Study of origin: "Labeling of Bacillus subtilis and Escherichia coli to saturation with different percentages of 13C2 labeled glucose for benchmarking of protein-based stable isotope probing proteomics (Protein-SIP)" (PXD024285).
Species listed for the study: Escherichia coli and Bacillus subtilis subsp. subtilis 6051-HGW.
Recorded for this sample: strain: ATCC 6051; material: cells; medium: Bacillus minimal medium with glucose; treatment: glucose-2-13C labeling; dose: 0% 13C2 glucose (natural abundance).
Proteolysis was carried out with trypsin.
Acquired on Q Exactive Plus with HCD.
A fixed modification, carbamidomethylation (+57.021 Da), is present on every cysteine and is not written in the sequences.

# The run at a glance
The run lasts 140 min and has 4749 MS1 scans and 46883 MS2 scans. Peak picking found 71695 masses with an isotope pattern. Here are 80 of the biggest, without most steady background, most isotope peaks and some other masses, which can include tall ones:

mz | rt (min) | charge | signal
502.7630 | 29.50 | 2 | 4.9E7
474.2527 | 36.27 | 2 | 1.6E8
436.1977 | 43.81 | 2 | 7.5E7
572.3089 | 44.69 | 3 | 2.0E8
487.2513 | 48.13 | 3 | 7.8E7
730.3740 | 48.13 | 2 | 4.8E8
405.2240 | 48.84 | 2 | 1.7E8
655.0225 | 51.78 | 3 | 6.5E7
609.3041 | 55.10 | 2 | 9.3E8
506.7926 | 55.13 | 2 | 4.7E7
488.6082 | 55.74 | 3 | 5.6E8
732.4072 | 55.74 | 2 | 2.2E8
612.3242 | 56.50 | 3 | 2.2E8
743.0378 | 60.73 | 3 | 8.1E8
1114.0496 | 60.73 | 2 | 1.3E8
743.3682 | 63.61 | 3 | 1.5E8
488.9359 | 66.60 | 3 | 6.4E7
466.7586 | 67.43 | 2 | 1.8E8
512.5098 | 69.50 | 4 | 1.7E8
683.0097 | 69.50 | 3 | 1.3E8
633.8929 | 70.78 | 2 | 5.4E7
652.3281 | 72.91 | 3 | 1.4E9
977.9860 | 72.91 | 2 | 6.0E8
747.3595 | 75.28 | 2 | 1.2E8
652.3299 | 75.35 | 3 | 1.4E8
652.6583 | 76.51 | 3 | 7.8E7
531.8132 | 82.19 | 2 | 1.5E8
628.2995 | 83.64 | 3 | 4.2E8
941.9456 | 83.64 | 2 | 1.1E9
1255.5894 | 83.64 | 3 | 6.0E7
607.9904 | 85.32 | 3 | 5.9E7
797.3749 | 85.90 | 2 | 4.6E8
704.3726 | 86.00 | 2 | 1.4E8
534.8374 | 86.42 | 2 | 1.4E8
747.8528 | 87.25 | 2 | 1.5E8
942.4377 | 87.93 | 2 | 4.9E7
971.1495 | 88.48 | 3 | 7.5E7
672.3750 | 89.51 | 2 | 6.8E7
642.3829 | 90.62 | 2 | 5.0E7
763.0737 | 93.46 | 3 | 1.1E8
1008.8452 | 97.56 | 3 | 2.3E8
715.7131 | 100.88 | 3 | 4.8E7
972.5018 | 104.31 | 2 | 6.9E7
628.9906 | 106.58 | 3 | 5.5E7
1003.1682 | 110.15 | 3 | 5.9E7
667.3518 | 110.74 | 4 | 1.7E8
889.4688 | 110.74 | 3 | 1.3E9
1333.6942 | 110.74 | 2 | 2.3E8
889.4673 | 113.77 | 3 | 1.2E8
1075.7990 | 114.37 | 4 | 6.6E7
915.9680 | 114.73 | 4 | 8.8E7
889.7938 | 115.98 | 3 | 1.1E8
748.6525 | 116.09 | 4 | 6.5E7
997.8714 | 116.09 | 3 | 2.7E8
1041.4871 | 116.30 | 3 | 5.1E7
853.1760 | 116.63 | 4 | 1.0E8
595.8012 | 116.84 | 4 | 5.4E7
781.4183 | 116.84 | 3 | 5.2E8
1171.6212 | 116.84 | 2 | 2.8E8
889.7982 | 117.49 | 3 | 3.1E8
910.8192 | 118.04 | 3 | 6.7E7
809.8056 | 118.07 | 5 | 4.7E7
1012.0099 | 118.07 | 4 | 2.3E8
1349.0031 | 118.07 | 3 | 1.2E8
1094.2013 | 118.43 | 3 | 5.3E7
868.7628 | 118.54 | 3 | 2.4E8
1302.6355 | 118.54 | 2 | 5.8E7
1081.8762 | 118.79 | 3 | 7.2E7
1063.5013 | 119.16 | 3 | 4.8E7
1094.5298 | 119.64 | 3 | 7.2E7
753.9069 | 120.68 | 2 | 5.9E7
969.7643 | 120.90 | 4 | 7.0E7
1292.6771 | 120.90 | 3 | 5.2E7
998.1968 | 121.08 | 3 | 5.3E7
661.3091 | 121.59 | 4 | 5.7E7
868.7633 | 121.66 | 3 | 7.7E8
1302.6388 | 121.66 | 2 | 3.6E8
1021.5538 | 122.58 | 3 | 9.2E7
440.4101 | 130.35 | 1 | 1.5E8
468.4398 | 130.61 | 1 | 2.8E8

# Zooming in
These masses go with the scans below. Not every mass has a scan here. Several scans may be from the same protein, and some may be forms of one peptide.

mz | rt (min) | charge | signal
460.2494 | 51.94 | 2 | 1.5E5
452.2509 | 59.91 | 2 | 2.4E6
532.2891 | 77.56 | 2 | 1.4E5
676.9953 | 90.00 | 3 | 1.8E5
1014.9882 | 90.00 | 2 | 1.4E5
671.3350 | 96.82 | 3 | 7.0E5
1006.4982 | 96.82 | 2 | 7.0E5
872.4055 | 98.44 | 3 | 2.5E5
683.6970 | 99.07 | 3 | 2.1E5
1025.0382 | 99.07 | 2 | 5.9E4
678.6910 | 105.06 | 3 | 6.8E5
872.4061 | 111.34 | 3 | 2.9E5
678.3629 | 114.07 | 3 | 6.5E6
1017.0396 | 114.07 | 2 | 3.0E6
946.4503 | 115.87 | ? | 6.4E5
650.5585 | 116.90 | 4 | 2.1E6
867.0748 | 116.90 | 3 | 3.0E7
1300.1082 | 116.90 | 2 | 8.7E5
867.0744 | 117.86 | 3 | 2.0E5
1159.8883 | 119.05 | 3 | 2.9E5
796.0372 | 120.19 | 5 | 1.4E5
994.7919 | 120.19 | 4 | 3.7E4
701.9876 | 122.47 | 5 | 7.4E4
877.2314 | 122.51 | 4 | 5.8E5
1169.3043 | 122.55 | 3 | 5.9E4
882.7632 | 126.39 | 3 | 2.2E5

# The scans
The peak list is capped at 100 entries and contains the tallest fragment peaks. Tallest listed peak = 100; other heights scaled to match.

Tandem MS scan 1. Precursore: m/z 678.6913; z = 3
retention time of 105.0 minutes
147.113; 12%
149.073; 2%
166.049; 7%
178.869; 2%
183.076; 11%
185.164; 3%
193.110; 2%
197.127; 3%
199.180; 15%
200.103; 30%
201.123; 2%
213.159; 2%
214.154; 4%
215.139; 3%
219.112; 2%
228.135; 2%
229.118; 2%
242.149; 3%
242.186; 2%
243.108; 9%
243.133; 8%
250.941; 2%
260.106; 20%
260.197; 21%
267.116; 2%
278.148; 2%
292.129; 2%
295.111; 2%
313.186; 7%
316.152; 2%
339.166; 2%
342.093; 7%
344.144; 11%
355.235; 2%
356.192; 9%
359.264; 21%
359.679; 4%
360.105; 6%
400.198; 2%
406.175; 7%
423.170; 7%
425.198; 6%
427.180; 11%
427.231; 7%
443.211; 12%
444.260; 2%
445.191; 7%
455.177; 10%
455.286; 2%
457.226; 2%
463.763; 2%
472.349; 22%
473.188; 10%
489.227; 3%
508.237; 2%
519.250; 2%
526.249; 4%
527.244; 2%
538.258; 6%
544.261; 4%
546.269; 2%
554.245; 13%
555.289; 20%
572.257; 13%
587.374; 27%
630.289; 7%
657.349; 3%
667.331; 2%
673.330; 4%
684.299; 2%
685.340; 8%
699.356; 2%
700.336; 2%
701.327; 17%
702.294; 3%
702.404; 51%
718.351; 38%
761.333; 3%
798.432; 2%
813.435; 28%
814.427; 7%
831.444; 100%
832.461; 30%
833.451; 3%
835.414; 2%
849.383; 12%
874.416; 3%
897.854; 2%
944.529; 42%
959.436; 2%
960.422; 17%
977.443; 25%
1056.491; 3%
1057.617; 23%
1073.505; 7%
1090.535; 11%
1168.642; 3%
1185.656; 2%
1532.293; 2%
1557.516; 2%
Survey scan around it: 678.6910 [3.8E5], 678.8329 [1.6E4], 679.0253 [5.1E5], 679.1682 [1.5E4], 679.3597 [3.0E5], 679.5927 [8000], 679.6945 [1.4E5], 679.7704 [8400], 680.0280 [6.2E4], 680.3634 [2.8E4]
Peaks accounted for:
- 147.113: y1 +K
- 260.197: y2 +L
- 359.264: y3 +V
- 472.349: y4 +I
- 587.374: y5 +D
- 702.404: y6 +N(+0.98)
- 831.444: y7 +E
- 944.529: y8 +I
- 1057.617: y9 +L
- 200.103: b2 +AQ
- 313.186: b3 +L
- 427.231: b4 +N
- 555.289: b5 +Q
- 718.351: b6 +Y
- 849.383: b7 +M
- 977.443: b8 +Q
- 1090.535: b9 +L
- 242.186: y2-18
- 813.435: y7-18
- 814.427: y7-17
- 463.763: y8-18^2
- 1168.642: y10-17
- 183.076: b2-17
- 538.258: b5-17
- 700.336: b6-18
- 701.327: b6-17
- 959.436: b8-18
- 960.422: b8-17
- 1073.505: b9-17
- 185.164: internal IV-28
- 201.123: internal DI-28
- 213.159: internal IV
- 214.154: internal QL-28
- 215.139: internal IE-28
- 228.135: internal LN
- 229.118: internal DI
- 242.149: internal QL
- 243.108: internal NQ
- 243.133: internal IE
- 260.106: internal MQ
- 267.116: internal YM-28
- 292.129: internal QY
- 295.111: internal YM
- 342.093: internal EN(+0.98)D-18
- 344.144: internal N(+0.98)DI
- 355.235: internal QLI
- 356.192: internal QLN
- 360.105: internal EN(+0.98)D
- 423.170: internal QYM
- 443.211: internal N(+0.98)DIV
- 473.188: internal IEN(+0.98)D
Likeliest peptide: AQLNQYMQLIEN(+0.98)DIVLK
Reliability: very strong, 99%

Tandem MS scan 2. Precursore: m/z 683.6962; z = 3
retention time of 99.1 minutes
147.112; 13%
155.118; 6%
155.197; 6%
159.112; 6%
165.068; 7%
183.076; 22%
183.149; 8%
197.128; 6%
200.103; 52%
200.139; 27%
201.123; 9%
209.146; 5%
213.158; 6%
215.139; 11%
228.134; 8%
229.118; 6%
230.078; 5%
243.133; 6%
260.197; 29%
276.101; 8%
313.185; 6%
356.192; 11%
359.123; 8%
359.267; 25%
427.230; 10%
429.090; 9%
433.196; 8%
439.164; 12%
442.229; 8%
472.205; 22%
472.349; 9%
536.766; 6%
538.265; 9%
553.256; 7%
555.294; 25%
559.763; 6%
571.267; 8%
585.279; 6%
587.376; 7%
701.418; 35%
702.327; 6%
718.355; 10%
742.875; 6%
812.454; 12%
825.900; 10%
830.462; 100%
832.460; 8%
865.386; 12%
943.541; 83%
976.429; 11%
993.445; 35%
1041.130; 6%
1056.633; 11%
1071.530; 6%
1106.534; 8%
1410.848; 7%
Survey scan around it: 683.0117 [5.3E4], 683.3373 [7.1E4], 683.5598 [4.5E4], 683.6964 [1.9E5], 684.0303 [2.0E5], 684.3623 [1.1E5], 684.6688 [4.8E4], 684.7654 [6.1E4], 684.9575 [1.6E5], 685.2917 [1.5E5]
Against scan 1, the neutral mass is about 15.01 Da heavier. The peaks in common include scan 1's b4, b5, b6, y1, y2, y3, y4 and y5.
Peaks accounted for:
- 147.112: y1 +K
- 260.197: y2 +L
- 359.267: y3 +V
- 472.349: y4 +I
- 587.376: y5 +D
- 701.418: y6 +N
- 830.462: y7 +E
- 943.541: y8 +I
- 1056.633: y9 +L
- 200.103: b2 +AQ
- 313.185: b3 +L
- 427.230: b4 +N
- 555.294: b5 +Q
- 718.355: b6 +Y
- 865.386: b7 +M(+15.99)
- 993.445: b8 +Q
- 1106.534: b9 +L
- 812.454: y7-18
- 183.076: b2-17
- 538.265: b5-17
- 976.429: b8-17
- 200.139: internal LN-28
- 201.123: internal DI-28
- 213.158: internal IV
- 215.139: internal IE-28
- 228.134: internal LN
- 229.118: internal DI
- 230.078: internal ND
- 243.133: internal IE
- 276.101: internal M(+15.99)Q
- 356.192: internal QLN
- 359.123: internal END
- 439.164: internal QYM(+15.99)
- 442.229: internal NDIV
- 472.205: internal IEND
Likeliest peptide: AQLNQYM(+15.99)QLIENDIVLK
Reliability: very strong, 99%

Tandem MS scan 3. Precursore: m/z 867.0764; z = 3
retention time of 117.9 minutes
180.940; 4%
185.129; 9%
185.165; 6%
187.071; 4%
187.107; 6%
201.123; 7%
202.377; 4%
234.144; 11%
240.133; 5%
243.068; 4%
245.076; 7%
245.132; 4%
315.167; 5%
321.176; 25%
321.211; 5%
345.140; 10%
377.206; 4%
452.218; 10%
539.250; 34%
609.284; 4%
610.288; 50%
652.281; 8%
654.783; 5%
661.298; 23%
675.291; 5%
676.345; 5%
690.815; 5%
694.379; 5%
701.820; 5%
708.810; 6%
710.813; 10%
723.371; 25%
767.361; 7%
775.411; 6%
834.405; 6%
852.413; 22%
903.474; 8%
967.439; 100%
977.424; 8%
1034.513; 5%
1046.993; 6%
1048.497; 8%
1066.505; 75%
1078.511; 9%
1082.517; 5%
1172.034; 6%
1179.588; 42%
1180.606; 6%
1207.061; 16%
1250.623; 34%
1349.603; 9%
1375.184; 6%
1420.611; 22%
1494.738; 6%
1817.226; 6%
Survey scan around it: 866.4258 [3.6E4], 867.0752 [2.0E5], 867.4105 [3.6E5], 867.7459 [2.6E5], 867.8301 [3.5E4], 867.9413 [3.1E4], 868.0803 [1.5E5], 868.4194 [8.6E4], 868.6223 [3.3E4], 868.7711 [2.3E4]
Peaks accounted for:
- 234.144: y2 +SK
- 321.176: y3 +S
- 452.218: y4 +M
- 539.250: y5 +S
- 610.288: y6 +A
- 723.371: y7 +L
- 852.413: y8 +E
- 967.439: y9 +D
- 1066.505: y10 +V
- 1179.588: y11 +L
- 1250.623: y12 +A
- 1494.738: y14 +ML
- 1078.511: y20^2
- 1207.061: y23^2 +AGE
- 187.107: b2 +VS
- 315.167: b4 +AG
- 1349.603: b13
- 675.291: b13^2
- 1420.611: b14 +A
- 710.813: b14^2
- 767.361: b15^2 +L
- 834.405: y8-18
- 1048.497: y10-18
- 240.133: b3-18
- 701.820: b14-18^2
- 185.129: internal LA
- 187.071: internal GE
- 245.076: internal ED
- 245.132: internal ML
- 345.140: internal SAGE
Likeliest peptide: VSAGEDDTSKDMLALVDELASMSSK
Reliability: very strong, 99%

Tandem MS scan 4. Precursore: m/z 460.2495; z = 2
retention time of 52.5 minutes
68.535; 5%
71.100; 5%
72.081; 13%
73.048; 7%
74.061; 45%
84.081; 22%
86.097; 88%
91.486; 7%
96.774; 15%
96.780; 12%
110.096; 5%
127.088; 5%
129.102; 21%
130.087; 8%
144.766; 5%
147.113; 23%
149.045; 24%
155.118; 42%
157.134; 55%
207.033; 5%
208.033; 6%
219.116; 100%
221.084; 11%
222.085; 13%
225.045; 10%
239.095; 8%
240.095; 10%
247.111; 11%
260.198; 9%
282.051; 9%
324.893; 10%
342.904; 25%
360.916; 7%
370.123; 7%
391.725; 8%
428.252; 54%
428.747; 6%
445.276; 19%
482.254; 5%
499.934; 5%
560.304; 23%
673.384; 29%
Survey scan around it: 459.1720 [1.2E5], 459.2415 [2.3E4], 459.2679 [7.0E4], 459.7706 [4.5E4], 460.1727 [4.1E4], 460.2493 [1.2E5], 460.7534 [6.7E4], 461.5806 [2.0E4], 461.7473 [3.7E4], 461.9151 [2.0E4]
Peaks accounted for:
- 147.113: y1 +K
- 260.198: y2 +I
- 445.276: y4 +AN
- 560.304: y5 +D
- 673.384: y6 +L
- 247.111: b2 +M(+15.99)V
- 129.102: y1-18
- 130.087: y1-17
- 428.252: y4-17
- 219.116: a2
- 72.081: imm. V
- 84.081: imm. K-17
- 86.097: imm. L/I
Likeliest peptide: M(+15.99)VLDANIK
Reliability: very strong, 99%

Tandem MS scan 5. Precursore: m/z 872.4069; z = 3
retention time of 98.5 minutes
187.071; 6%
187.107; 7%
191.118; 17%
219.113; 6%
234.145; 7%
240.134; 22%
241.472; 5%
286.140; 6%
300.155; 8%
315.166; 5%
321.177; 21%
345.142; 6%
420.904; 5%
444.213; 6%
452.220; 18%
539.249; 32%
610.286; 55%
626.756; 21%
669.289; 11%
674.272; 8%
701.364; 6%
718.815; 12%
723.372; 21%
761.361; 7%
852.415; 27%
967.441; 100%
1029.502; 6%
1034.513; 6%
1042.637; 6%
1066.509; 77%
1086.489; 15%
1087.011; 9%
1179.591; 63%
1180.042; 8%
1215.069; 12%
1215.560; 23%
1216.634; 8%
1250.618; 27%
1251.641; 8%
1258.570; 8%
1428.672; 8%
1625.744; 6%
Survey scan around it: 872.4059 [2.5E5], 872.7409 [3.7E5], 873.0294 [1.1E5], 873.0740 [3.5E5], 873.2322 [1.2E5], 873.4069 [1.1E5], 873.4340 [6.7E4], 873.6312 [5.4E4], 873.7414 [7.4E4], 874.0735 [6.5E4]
Relative to scan 3, this peptide measures about 15.99 Da heavier. The peaks in common include that scan's y5, y6, y7, y8, y9, y10, y11 and y12. Shifted by that mass, divided by the ion's charge: scan 3's b14^2 to 718.815, y23^2 to 1215.069.
Peaks accounted for:
- 234.145: y2 +SK
- 321.177: y3 +S
- 452.220: y4 +M
- 539.249: y5 +S
- 610.286: y6 +A
- 723.372: y7 +L
- 852.415: y8 +E
- 967.441: y9 +D
- 1066.509: y10 +V
- 1179.591: y11 +L
- 1250.618: y12 +A
- 1215.069: y23^2
- 1258.570: y24^2 +S
- 187.107: b2 +VS
- 315.166: b4 +AG
- 444.213: b5 +E
- 626.756: b12^2
- 718.815: b14^2 +LA
- 240.134: b3-18
- 187.071: internal GE
- 345.142: internal SAGE
- 1215.560: y23^2 M+1
Likeliest peptide: VSAGEDDTSKDM(+15.99)LALVDELASMSSK
Reliability: very strong, 99%

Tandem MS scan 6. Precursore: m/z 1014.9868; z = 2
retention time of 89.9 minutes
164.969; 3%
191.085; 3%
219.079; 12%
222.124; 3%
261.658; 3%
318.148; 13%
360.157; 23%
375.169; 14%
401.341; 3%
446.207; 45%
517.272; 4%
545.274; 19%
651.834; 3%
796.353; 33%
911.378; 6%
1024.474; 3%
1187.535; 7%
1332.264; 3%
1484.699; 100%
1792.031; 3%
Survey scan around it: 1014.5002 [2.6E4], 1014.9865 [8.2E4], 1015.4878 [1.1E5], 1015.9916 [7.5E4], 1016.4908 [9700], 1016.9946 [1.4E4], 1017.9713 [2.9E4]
Peaks accounted for:
- 796.353: y8
- 911.378: y9 +N(+0.98)
- 1024.474: y10 +L
- 1187.535: y11 +Y
- 1484.699: y14 +PTV
- 375.169: b3 +NIM(+15.99)
- 446.207: b4 +A
- 545.274: b5 +V
- 191.085: internal M(+15.99)A-28
- 219.079: internal M(+15.99)A
- 318.148: internal M(+15.99)AV
Likeliest peptide: NIM(+15.99)AVPTVYLN(+0.98)GESFGSGR
Reliability: strong, 90%

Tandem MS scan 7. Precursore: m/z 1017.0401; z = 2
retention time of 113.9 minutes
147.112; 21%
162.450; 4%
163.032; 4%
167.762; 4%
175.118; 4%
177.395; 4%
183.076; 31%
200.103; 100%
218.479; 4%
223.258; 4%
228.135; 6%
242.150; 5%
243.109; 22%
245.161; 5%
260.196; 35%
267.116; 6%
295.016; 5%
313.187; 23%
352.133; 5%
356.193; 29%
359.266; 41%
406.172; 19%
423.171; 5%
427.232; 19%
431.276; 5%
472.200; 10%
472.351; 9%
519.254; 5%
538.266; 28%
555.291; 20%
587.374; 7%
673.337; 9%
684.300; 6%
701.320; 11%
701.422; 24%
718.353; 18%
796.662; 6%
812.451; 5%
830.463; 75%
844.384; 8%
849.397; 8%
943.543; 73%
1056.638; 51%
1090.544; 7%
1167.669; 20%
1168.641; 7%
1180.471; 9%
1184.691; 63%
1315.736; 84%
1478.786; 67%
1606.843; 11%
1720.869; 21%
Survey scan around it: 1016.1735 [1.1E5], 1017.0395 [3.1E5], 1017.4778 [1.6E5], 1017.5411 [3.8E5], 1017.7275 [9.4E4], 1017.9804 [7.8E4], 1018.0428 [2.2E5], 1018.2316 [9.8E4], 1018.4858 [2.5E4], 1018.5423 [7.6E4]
Compared with scan 1, the neutral mass is about 0.99 Da lighter. The peaks in common include that scan's b6, b7, b9, y1, y2, y3, y4 and y5. Shifted by that mass: scan 1's y6 to 701.422, y7 to 830.463, y8 to 943.543, y9 to 1056.638.
Peaks accounted for:
- 147.112: y1 +K
- 260.196: y2 +L
- 359.266: y3 +V
- 472.351: y4 +I
- 587.374: y5 +D
- 701.422: y6 +N
- 830.463: y7 +E
- 943.543: y8 +I
- 1056.638: y9 +L
- 1184.691: y10 +Q
- 1315.736: y11 +M
- 1478.786: y12 +Y
- 1606.843: y13 +Q
- 1720.869: y14 +N
- 200.103: b2 +AQ
- 313.187: b3 +L
- 427.232: b4 +N
- 555.291: b5 +Q
- 718.353: b6 +Y
- 849.397: b7 +M
- 1090.544: b9 +QL
- 812.451: y7-18
- 1167.669: y10-17
- 183.076: b2-17
- 538.266: b5-17
- 701.320: b6-17
- 228.135: internal LN
- 242.150: internal QL
- 243.109: internal NQ
- 356.193: internal QLN
- 406.172: internal NQY
- 423.171: internal QYM
- 519.254: internal LNQY
Likeliest peptide: AQLNQYMQLIENDIVLK
Reliability: very strong, 99%

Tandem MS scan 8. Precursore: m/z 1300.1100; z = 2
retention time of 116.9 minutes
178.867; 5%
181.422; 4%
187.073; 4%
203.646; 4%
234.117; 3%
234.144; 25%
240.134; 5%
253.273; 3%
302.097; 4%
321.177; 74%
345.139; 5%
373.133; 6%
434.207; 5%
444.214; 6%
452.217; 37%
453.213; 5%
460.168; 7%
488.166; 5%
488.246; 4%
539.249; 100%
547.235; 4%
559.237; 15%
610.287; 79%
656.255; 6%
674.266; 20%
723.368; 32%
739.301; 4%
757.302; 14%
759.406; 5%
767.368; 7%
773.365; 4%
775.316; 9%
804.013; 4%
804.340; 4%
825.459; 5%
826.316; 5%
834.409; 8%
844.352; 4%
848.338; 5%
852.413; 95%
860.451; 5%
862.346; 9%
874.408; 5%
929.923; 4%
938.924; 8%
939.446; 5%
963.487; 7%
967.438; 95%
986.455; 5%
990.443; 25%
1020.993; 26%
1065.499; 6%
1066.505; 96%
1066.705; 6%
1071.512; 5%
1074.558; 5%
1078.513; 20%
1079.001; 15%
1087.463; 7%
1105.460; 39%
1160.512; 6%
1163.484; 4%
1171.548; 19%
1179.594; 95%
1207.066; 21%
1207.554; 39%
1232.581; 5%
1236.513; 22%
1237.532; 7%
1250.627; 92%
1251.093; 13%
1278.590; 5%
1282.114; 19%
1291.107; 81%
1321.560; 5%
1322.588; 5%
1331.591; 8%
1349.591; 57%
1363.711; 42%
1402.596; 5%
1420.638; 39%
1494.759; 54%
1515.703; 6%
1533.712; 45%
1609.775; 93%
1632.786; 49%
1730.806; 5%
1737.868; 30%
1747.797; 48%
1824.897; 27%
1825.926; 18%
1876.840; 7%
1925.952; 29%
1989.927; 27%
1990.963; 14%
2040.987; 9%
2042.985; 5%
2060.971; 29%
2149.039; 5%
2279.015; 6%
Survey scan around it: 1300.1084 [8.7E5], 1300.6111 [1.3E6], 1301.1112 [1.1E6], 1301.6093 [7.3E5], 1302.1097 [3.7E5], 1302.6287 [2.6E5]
Same neutral mass as scan 3, in a different charge state. Shared peaks include scan 3's y8, y9, y10, y11, y12, y14, y20^2 and y23^2.
Peaks accounted for:
- 234.144: y2 +SK
- 321.177: y3 +S
- 452.217: y4 +M
- 539.249: y5 +S
- 610.287: y6 +A
- 723.368: y7 +L
- 852.413: y8 +E
- 967.438: y9 +D
- 1066.505: y10 +V
- 1179.594: y11 +L
- 1250.627: y12 +A
- 1363.711: y13 +L
- 1494.759: y14 +M
- 1609.775: y15 +D
- 1737.868: y16 +K
- 1824.897: y17 +S
- 1925.952: y18 +T
- 963.487: y18^2
- 2040.987: y19 +D
- 1020.993: y19^2
- 1078.513: y20^2 +D
- 1171.548: y22^2 +GE
- 1207.066: y23^2 +A
- 444.214: b5
- 559.237: b6 +D
- 674.266: b7 +D
- 775.316: b8 +T
- 862.346: b9 +S
- 990.443: b10 +K
- 1105.460: b11 +D
- 1236.513: b12 +M
- 1349.591: b13 +L
- 1420.638: b14 +A
- 1533.712: b15 +L
- 767.368: b15^2
- 1632.786: b16 +V
- 1747.797: b17 +D
- 874.408: b17^2
- 1876.840: b18 +E
- 938.924: b18^2
- 1989.927: b19 +L
- 2060.971: b20 +A
- 2279.015: b22 +SM
- 434.207: y4-18
- 834.409: y8-18
- 860.451: y16-18^2
- 240.134: b3-18
- 656.255: b7-18
- 757.302: b8-18
- 1087.463: b11-18
- 1331.591: b13-18
- 1402.596: b14-18
- 1515.703: b15-18
- 1730.806: b17-17
- 929.923: b18-18^2
- 986.455: b19-18^2
- 2042.985: b20-18
- 1065.499: b21-18^2
- 1291.107: precursor-18^2
- 187.073: internal GE
- 302.097: internal GED
- 345.139: internal SAGE
- 373.133: internal AGED
Likeliest peptide: VSAGEDDTSKDMLALVDELASMSSK
Reliability: very strong, 99%

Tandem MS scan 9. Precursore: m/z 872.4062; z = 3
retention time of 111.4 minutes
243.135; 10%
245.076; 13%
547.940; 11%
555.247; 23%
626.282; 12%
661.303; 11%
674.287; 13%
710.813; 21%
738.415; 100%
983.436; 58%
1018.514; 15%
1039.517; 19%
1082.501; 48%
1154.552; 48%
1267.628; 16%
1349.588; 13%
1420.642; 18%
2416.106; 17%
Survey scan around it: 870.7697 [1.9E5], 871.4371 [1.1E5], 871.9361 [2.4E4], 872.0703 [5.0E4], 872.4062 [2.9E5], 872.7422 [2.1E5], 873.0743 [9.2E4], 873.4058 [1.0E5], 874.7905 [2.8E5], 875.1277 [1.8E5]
Relative to scan 3, this peptide measures about 15.99 Da heavier. Recurring here: scan 3's b13, b14 and b14^2. Shifted by that mass: scan 3's y5 to 555.247, y6 to 626.282, y9 to 983.436, y10 to 1082.501.
Peaks accounted for:
- 555.247: y5
- 626.282: y6 +A
- 983.436: y9 +DEL
- 1082.501: y10 +V
- 1349.588: b13
- 1420.642: b14 +A
- 710.813: b14^2
- 243.135: internal EL
- 245.076: internal ED
Likeliest peptide: VSAGEDDTSKDMLALVDELASM(+15.99)SSK
Reliability: strong, 90%

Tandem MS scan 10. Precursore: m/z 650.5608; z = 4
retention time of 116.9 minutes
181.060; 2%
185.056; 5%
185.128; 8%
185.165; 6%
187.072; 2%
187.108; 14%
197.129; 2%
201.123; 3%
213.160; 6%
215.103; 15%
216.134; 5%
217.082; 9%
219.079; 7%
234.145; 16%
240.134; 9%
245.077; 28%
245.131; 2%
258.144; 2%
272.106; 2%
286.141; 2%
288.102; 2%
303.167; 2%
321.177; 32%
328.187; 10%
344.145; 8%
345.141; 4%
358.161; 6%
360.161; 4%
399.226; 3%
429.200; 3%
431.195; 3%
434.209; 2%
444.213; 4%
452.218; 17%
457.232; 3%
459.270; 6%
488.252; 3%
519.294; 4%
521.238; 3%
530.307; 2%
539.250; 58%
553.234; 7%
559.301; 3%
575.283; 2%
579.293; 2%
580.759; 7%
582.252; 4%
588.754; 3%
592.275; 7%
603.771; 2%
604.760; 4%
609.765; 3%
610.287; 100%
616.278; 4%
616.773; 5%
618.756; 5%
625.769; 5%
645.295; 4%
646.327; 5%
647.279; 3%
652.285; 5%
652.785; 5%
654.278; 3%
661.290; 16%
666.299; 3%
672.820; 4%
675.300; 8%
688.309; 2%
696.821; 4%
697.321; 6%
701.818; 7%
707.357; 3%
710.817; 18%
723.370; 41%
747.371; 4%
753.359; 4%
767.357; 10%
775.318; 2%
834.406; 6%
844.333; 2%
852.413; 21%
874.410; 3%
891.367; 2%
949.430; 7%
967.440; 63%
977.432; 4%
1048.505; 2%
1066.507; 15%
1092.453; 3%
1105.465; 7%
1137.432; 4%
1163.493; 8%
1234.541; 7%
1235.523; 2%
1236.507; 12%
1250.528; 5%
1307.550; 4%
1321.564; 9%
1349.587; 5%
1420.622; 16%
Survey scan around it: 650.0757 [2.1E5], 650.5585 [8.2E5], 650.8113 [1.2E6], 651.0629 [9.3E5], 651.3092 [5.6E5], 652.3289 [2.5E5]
The same neutral mass as scan 3, in a different charge state. Recurring here: scan 3's y3, y4, y5, y6, y7, y8, y9 and y10.
Peaks accounted for:
- 234.145: y2 +SK
- 321.177: y3 +S
- 452.218: y4 +M
- 539.250: y5 +S
- 610.287: y6 +A
- 723.370: y7 +L
- 852.413: y8 +E
- 967.440: y9 +D
- 1066.507: y10 +V
- 187.108: b2 +VS
- 258.144: b3 +A
- 444.213: b5 +GE
- 775.318: b8 +DDT
- 1105.465: b11 +SKD
- 553.234: b11^2
- 1236.507: b12 +M
- 618.756: b12^2
- 1349.587: b13 +L
- 675.300: b13^2
- 1420.622: b14 +A
- 710.817: b14^2
- 767.357: b15^2 +L
- 874.410: b17^2 +VD
- 216.134: y2-18
- 303.167: y3-18
- 434.209: y4-18
- 521.238: y5-18
- 592.275: y6-18
- 834.406: y8-18
- 949.430: y9-18
- 1048.505: y10-18
- 240.134: b3-18
- 844.333: b9-18
- 666.299: b13-18^2
- 701.818: b14-18^2
- 185.128: internal LA
- 185.165: internal LV-28
- 187.072: internal GE
- 213.160: internal LV
- 215.103: internal VD
- 217.082: internal DT
- 219.079: internal SM
- 245.077: internal ED
- 245.131: internal ML
- 328.187: internal LVD
- 344.145: internal VDE
- 345.141: internal SAGE
- 358.161: internal DEL
- 360.161: internal DML
- 399.226: internal ALVD
- 429.200: internal DELA
- 431.195: internal DMLA
- 457.232: internal LVDE
- 488.252: internal KDML
Likeliest peptide: VSAGEDDTSKDMLALVDELASMSSK
Reliability: very strong, 99%

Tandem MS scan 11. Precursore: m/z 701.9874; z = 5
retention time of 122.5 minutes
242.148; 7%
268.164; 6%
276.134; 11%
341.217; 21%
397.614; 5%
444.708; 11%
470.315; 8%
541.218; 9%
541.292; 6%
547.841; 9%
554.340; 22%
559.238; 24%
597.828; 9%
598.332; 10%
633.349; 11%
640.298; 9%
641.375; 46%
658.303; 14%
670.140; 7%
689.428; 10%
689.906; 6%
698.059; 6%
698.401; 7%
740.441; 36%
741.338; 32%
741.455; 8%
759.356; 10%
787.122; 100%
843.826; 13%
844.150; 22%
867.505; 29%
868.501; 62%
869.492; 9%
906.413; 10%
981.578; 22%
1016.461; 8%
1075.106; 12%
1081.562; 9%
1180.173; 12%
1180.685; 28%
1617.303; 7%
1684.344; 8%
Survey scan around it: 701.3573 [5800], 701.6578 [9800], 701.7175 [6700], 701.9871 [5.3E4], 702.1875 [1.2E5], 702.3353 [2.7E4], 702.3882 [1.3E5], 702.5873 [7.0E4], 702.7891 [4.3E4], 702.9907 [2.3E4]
Peaks accounted for:
- 341.217: y3 +PPK
- 554.340: y5 +GR
- 641.375: y6 +S
- 740.441: y7 +V
- 868.501: y8 +Q
- 981.578: y9 +L
- 547.841: y10^2 +L
- 689.428: y13^2 +VLA
- 698.059: y19^3
- 1075.106: y20^2 +G
- 1180.173: y22^2 +PL
- 787.122: y22^3
- 843.826: y24^3 +GI
- 867.505: y25^3 +A
- 559.238: b6
- 658.303: b7 +V
- 759.356: b8 +T
- 906.413: b9 +F
- 541.218: b6-18
- 640.298: b7-18
- 741.338: b8-18
- 1016.461: b11-18
- 242.148: internal LQ
- 268.164: internal GIP
- 276.134: internal FAG
- 1180.685: y22^2 M+1
Likeliest peptide: VGEDTGVTFAGIPLGHEFTSLVLALLQVSGRPPK
Reliability: strong, 90%

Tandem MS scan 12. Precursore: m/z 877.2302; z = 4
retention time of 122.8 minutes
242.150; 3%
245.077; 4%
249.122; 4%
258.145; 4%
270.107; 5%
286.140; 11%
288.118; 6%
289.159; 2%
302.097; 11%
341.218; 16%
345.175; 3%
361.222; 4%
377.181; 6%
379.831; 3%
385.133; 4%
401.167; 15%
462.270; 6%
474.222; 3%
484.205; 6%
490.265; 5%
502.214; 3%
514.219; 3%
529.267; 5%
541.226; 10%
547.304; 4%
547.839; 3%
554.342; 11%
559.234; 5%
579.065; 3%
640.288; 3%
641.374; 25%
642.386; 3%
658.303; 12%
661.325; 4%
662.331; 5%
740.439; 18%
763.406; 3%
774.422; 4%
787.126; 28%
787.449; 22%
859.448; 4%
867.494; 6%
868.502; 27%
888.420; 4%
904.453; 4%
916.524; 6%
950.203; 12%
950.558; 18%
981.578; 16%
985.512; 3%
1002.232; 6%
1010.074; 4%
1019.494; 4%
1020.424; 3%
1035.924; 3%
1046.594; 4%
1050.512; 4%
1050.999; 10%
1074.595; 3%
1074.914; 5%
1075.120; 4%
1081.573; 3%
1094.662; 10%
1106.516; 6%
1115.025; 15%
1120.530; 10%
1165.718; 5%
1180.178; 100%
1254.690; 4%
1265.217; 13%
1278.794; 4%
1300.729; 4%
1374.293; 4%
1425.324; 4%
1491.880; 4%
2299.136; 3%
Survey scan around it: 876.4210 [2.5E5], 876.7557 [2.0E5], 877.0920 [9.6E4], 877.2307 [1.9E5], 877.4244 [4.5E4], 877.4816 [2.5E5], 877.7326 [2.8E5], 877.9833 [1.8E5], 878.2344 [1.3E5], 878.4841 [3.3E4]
Same neutral mass as scan 11, at another charge and at about the same time. Recurring here: scan 11's y7, y8, y9, y10^2, y20^2, y22^2, y22^3 and y25^3.
Peaks accounted for:
- 341.218: y3 +PPK
- 554.342: y5 +GR
- 641.374: y6 +S
- 740.439: y7 +V
- 868.502: y8 +Q
- 981.578: y9 +L
- 1094.662: y10 +L
- 547.839: y10^2
- 1165.718: y11 +A
- 1278.794: y12 +L
- 1046.594: y19^2
- 1075.120: y20^2 +G
- 1180.178: y22^2 +PL
- 787.126: y22^3
- 1265.217: y24^2 +GI
- 1300.729: y25^2 +A
- 867.494: y25^3
- 1374.293: y26^2 +F
- 916.524: y26^3
- 950.203: y27^3 +T
- 1002.232: y29^3 +GV
- 1035.924: y30^3 +T
- 286.140: b3 +VGE
- 401.167: b4 +D
- 502.214: b5 +T
- 559.234: b6 +G
- 658.303: b7 +V
- 484.205: b5-18
- 541.226: b6-18
- 640.288: b7-18
- 888.420: b9-18
- 258.145: a3
- 474.222: a5
- 242.150: internal LQ
- 245.077: internal ED
- 249.122: internal TF
- 302.097: internal GED
- 377.181: internal TFAG
Likeliest peptide: VGEDTGVTFAGIPLGHEFTSLVLALLQVSGRPPK
Reliability: very strong, 99%

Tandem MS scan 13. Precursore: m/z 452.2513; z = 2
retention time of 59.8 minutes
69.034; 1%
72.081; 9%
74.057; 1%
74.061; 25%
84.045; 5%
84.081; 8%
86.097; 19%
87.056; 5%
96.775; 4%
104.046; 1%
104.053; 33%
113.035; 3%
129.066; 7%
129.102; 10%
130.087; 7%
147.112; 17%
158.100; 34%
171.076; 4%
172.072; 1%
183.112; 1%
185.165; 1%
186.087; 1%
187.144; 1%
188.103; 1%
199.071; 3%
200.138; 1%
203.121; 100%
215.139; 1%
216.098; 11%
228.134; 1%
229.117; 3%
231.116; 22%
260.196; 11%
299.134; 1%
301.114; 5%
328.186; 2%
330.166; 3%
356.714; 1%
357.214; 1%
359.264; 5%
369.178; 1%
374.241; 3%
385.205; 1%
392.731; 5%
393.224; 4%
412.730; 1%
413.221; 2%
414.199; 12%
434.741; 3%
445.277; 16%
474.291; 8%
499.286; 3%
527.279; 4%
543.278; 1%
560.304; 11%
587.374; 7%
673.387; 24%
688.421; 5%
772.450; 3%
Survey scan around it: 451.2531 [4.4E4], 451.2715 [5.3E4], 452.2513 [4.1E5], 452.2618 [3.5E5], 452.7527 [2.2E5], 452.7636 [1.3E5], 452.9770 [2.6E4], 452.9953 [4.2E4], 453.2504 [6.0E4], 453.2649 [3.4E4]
Compared with scan 4, this peptide measures about 16.00 Da lighter. Shared peaks include scan 4's y1, y2, y4, y5 and y6. Shifted by that mass: that scan's b2 to 231.116.
Peaks accounted for:
- 147.112: y1 +K
- 260.196: y2 +I
- 374.241: y3 +N
- 445.277: y4 +A
- 560.304: y5 +D
- 673.387: y6 +L
- 772.450: y7 +V
- 231.116: b2 +MV
- 129.102: y1-18
- 130.087: y1-17
- 357.214: y3-17
- 543.278: y5-17
- 203.121: a2
- 186.087: internal AN
- 200.138: internal NI-28
- 228.134: internal NI
- 229.117: internal LD
- 301.114: internal DAN
- 328.186: internal VLD
- 414.199: internal LDAN
- 72.081: imm. V
- 84.081: imm. K-17
- 86.097: imm. L/I
- 87.056: imm. N
- 104.053: imm. M
Likeliest peptide: MVLDANIK
Reliability: very strong, 99%
Probable second peptide in the scan: TNTLDVLK [z=2] - b2 216.098, y3 359.264, y4 474.291, y5 587.374, y6 688.421

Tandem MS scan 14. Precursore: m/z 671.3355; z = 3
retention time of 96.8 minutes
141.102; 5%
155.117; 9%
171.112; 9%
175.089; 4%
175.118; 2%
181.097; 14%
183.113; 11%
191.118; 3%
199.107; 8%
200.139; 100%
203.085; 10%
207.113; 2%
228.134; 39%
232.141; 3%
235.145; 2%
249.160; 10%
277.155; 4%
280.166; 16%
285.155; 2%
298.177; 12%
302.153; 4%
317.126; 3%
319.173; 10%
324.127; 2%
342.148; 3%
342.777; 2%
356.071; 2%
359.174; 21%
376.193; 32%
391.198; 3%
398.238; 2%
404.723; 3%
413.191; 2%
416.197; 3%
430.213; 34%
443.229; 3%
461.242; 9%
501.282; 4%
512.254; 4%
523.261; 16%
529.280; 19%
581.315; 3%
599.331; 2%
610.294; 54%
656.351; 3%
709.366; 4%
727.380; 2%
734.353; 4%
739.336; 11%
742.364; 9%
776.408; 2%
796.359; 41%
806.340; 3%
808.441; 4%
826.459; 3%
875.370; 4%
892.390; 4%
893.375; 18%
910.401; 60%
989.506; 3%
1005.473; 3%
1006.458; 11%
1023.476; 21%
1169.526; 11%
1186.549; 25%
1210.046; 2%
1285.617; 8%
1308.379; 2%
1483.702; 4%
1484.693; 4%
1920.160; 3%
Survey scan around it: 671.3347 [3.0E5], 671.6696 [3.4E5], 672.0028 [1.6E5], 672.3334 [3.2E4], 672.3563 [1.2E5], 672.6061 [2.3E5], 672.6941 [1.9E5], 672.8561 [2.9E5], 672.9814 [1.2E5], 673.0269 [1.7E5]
Peaks accounted for:
- 175.118: y1 +R
- 232.141: y2 +G
- 319.173: y3 +S
- 376.193: y4 +G
- 523.261: y5 +F
- 610.294: y6 +S
- 739.336: y7 +E
- 796.359: y8 +G
- 910.401: y9 +N
- 1023.476: y10 +L
- 1186.549: y11 +Y
- 1285.617: y12 +V
- 1483.702: y14 +PT
- 742.364: y14^2
- 228.134: b2 +NI
- 359.174: b3 +M
- 430.213: b4 +A
- 529.280: b5 +V
- 727.380: b7 +PT
- 826.459: b8 +V
- 989.506: b9 +Y
- 892.390: y9-18
- 893.375: y9-17
- 1005.473: y10-18
- 1006.458: y10-17
- 1169.526: y11-17
- 342.148: b3-17
- 709.366: b7-18
- 808.441: b8-18
- 200.139: a2
- 501.282: a5
- 171.112: internal AV
- 175.089: internal MA-28
- 181.097: internal PT-18
- 199.107: internal PT
- 203.085: internal MA
- 249.160: internal YL-28
- 277.155: internal YL
- 280.166: internal VPT-18
- 285.155: internal LNG
- 298.177: internal VPT
- 302.153: internal MAV
- 391.198: internal YLN
- 461.242: internal PTVY
- 1484.693: y14 M+1
Likeliest peptide: NIMAVPTVYLNGESFGSGR
Reliability: very strong, 99%

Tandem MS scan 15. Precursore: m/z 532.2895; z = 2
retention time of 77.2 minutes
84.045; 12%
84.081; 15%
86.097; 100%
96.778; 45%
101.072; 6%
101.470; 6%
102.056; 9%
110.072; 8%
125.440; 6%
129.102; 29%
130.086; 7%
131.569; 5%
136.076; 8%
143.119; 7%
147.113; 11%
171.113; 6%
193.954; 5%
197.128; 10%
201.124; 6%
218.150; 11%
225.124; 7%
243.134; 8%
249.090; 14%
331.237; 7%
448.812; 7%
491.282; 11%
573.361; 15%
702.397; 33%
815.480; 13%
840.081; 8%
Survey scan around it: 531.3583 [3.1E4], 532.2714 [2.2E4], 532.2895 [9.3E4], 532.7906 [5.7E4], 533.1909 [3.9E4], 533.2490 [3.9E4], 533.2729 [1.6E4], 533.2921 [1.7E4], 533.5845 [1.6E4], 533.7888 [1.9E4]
Peaks accounted for:
- 147.113: y1 +K
- 218.150: y2 +A
- 331.237: y3 +L
- 573.361: y5 +EI
- 702.397: y6 +E
- 815.480: y7 +L
- 249.090: b2 +M(+15.99)T
- 129.102: y1-18
- 130.086: y1-17
- 201.124: y2-17
- 225.124: internal LE-18
- 243.134: internal LE
- 84.045: imm. E-18
- 84.081: imm. K-17
- 86.097: imm. L/I
- 102.056: imm. E
Likeliest peptide: M(+15.99)TLEEILAK
Reliability: very strong, 99%

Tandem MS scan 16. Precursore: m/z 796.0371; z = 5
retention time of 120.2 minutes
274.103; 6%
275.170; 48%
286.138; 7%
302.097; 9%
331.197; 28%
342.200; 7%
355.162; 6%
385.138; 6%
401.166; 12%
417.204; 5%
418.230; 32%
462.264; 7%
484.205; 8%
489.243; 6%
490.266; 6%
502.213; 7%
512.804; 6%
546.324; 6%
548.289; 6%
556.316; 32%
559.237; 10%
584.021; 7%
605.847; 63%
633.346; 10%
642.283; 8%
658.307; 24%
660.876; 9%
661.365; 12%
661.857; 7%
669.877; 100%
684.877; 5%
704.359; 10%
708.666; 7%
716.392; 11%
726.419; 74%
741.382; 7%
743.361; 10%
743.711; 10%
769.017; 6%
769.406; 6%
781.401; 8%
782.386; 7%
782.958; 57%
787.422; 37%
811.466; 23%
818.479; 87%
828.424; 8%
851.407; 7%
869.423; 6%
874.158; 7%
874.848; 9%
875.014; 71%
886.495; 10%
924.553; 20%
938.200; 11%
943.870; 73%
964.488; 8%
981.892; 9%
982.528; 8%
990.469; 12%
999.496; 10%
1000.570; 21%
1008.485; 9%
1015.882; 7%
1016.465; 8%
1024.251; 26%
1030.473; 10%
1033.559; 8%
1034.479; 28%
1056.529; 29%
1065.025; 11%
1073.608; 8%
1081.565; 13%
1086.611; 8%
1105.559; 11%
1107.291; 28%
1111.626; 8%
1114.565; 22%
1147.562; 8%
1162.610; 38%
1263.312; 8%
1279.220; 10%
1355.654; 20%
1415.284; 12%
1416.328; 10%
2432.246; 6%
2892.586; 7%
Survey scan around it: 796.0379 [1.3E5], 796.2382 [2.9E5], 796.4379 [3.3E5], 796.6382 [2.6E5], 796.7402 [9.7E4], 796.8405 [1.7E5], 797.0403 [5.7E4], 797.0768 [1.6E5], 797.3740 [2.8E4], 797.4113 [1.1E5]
Compared with scan 11, the neutral mass is about 470.25 Da heavier. Shared peaks include that scan's b6 and b7. Moved by the same mass, divided by the ion's charge: scan 11's y3 to 811.466 (y7 here), y6 to 1111.626 (y10 here), y10^2 to 782.958 (y14^2 here), y13^2 to 924.553 (y17^2 here), y22^3 to 943.870 (y26^3 here).
Peaks accounted for:
- 275.170: y2 +QK
- 811.466: y7
- 512.804: y9^2 +GR
- 342.200: y9^3
- 1111.626: y10 +S
- 556.316: y10^2
- 605.847: y11^2 +V
- 669.877: y12^2 +Q
- 726.419: y13^2 +L
- 782.958: y14^2 +L
- 818.479: y15^2 +A
- 875.014: y16^2 +L
- 924.553: y17^2 +V
- 943.870: y26^3
- 1000.570: y28^3 +GI
- 1024.251: y29^3 +A
- 286.138: b3 +VGE
- 401.166: b4 +D
- 502.213: b5 +T
- 559.237: b6 +G
- 658.307: b7 +V
- 1034.479: b11
- 1147.562: b12 +I
- 1008.485: b20^2
- 1065.025: b21^2 +L
- 1114.565: b22^2 +V
- 660.876: y12-18^2
- 661.365: y12-17^2
- 484.205: b5-18
- 1016.465: b11-18
- 1105.559: b22-18^2
- 274.103: internal DTG
- 302.097: internal GED
Likeliest peptide: VGEDTGVTFAGIPLGHEFTSLVLALLQVSGRPPKVDQK
Reliability: very strong, 99%
Probable second peptide in the scan: IDIVNWSSDPVEFVANALSPSK [z=3] - y3 331.197, y4 418.230, y7 716.392, b7 828.424, y9 886.495, y10 1033.559, y11 1162.610

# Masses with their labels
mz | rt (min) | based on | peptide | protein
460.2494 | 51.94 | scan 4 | M(+15.99)VLDANIK | ahpF
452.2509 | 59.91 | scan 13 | MVLDANIK | ahpF
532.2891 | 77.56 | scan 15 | M(+15.99)TLEEILAK | ahpF
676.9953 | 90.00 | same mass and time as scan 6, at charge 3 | NIM(+15.99)AVPTVYLN(+0.98)GESFGSGR | ahpF
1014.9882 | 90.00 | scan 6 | NIM(+15.99)AVPTVYLN(+0.98)GESFGSGR | ahpF
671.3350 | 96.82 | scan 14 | NIMAVPTVYLNGESFGSGR | ahpF
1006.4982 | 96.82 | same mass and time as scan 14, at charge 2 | NIMAVPTVYLNGESFGSGR | ahpF
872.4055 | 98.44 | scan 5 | VSAGEDDTSKDM(+15.99)LALVDELASMSSK | ahpF
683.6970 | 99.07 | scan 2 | AQLNQYM(+15.99)QLIENDIVLK | ahpF
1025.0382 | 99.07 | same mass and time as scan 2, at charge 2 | AQLNQYM(+15.99)QLIENDIVLK | ahpF
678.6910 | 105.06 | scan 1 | AQLNQYMQLIEN(+0.98)DIVLK | ahpF
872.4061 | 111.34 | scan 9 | VSAGEDDTSKDMLALVDELASM(+15.99)SSK | ahpF
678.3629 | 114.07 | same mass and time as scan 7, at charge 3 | AQLNQYMQLIENDIVLK | ahpF
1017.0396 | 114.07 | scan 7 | AQLNQYMQLIENDIVLK | ahpF
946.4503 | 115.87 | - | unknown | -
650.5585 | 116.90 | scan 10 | VSAGEDDTSKDMLALVDELASMSSK | ahpF
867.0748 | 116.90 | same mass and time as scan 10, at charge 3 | VSAGEDDTSKDMLALVDELASMSSK | ahpF
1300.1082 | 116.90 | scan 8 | VSAGEDDTSKDMLALVDELASMSSK | ahpF
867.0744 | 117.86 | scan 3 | VSAGEDDTSKDMLALVDELASMSSK | ahpF
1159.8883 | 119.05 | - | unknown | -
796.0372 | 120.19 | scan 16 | VGEDTGVTFAGIPLGHEFTSLVLALLQVSGRPPKVDQK | ahpF
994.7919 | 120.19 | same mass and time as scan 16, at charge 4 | VGEDTGVTFAGIPLGHEFTSLVLALLQVSGRPPKVDQK | ahpF
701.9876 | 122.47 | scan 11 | VGEDTGVTFAGIPLGHEFTSLVLALLQVSGRPPK | ahpF
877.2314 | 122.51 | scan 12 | VGEDTGVTFAGIPLGHEFTSLVLALLQVSGRPPK | ahpF
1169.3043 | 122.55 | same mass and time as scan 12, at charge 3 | VGEDTGVTFAGIPLGHEFTSLVLALLQVSGRPPK | ahpF
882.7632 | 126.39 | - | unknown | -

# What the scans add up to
- Scans 1, 2, 3, 4, 5, 6, 7, 8, 9, 10, 11, 12, 13, 14, 15 and 16: 7 peptides of NADH dehydrogenase (ahpF, P42974). These scans cover residues 1-50, 69-106 and 166-193 of its 509 residues.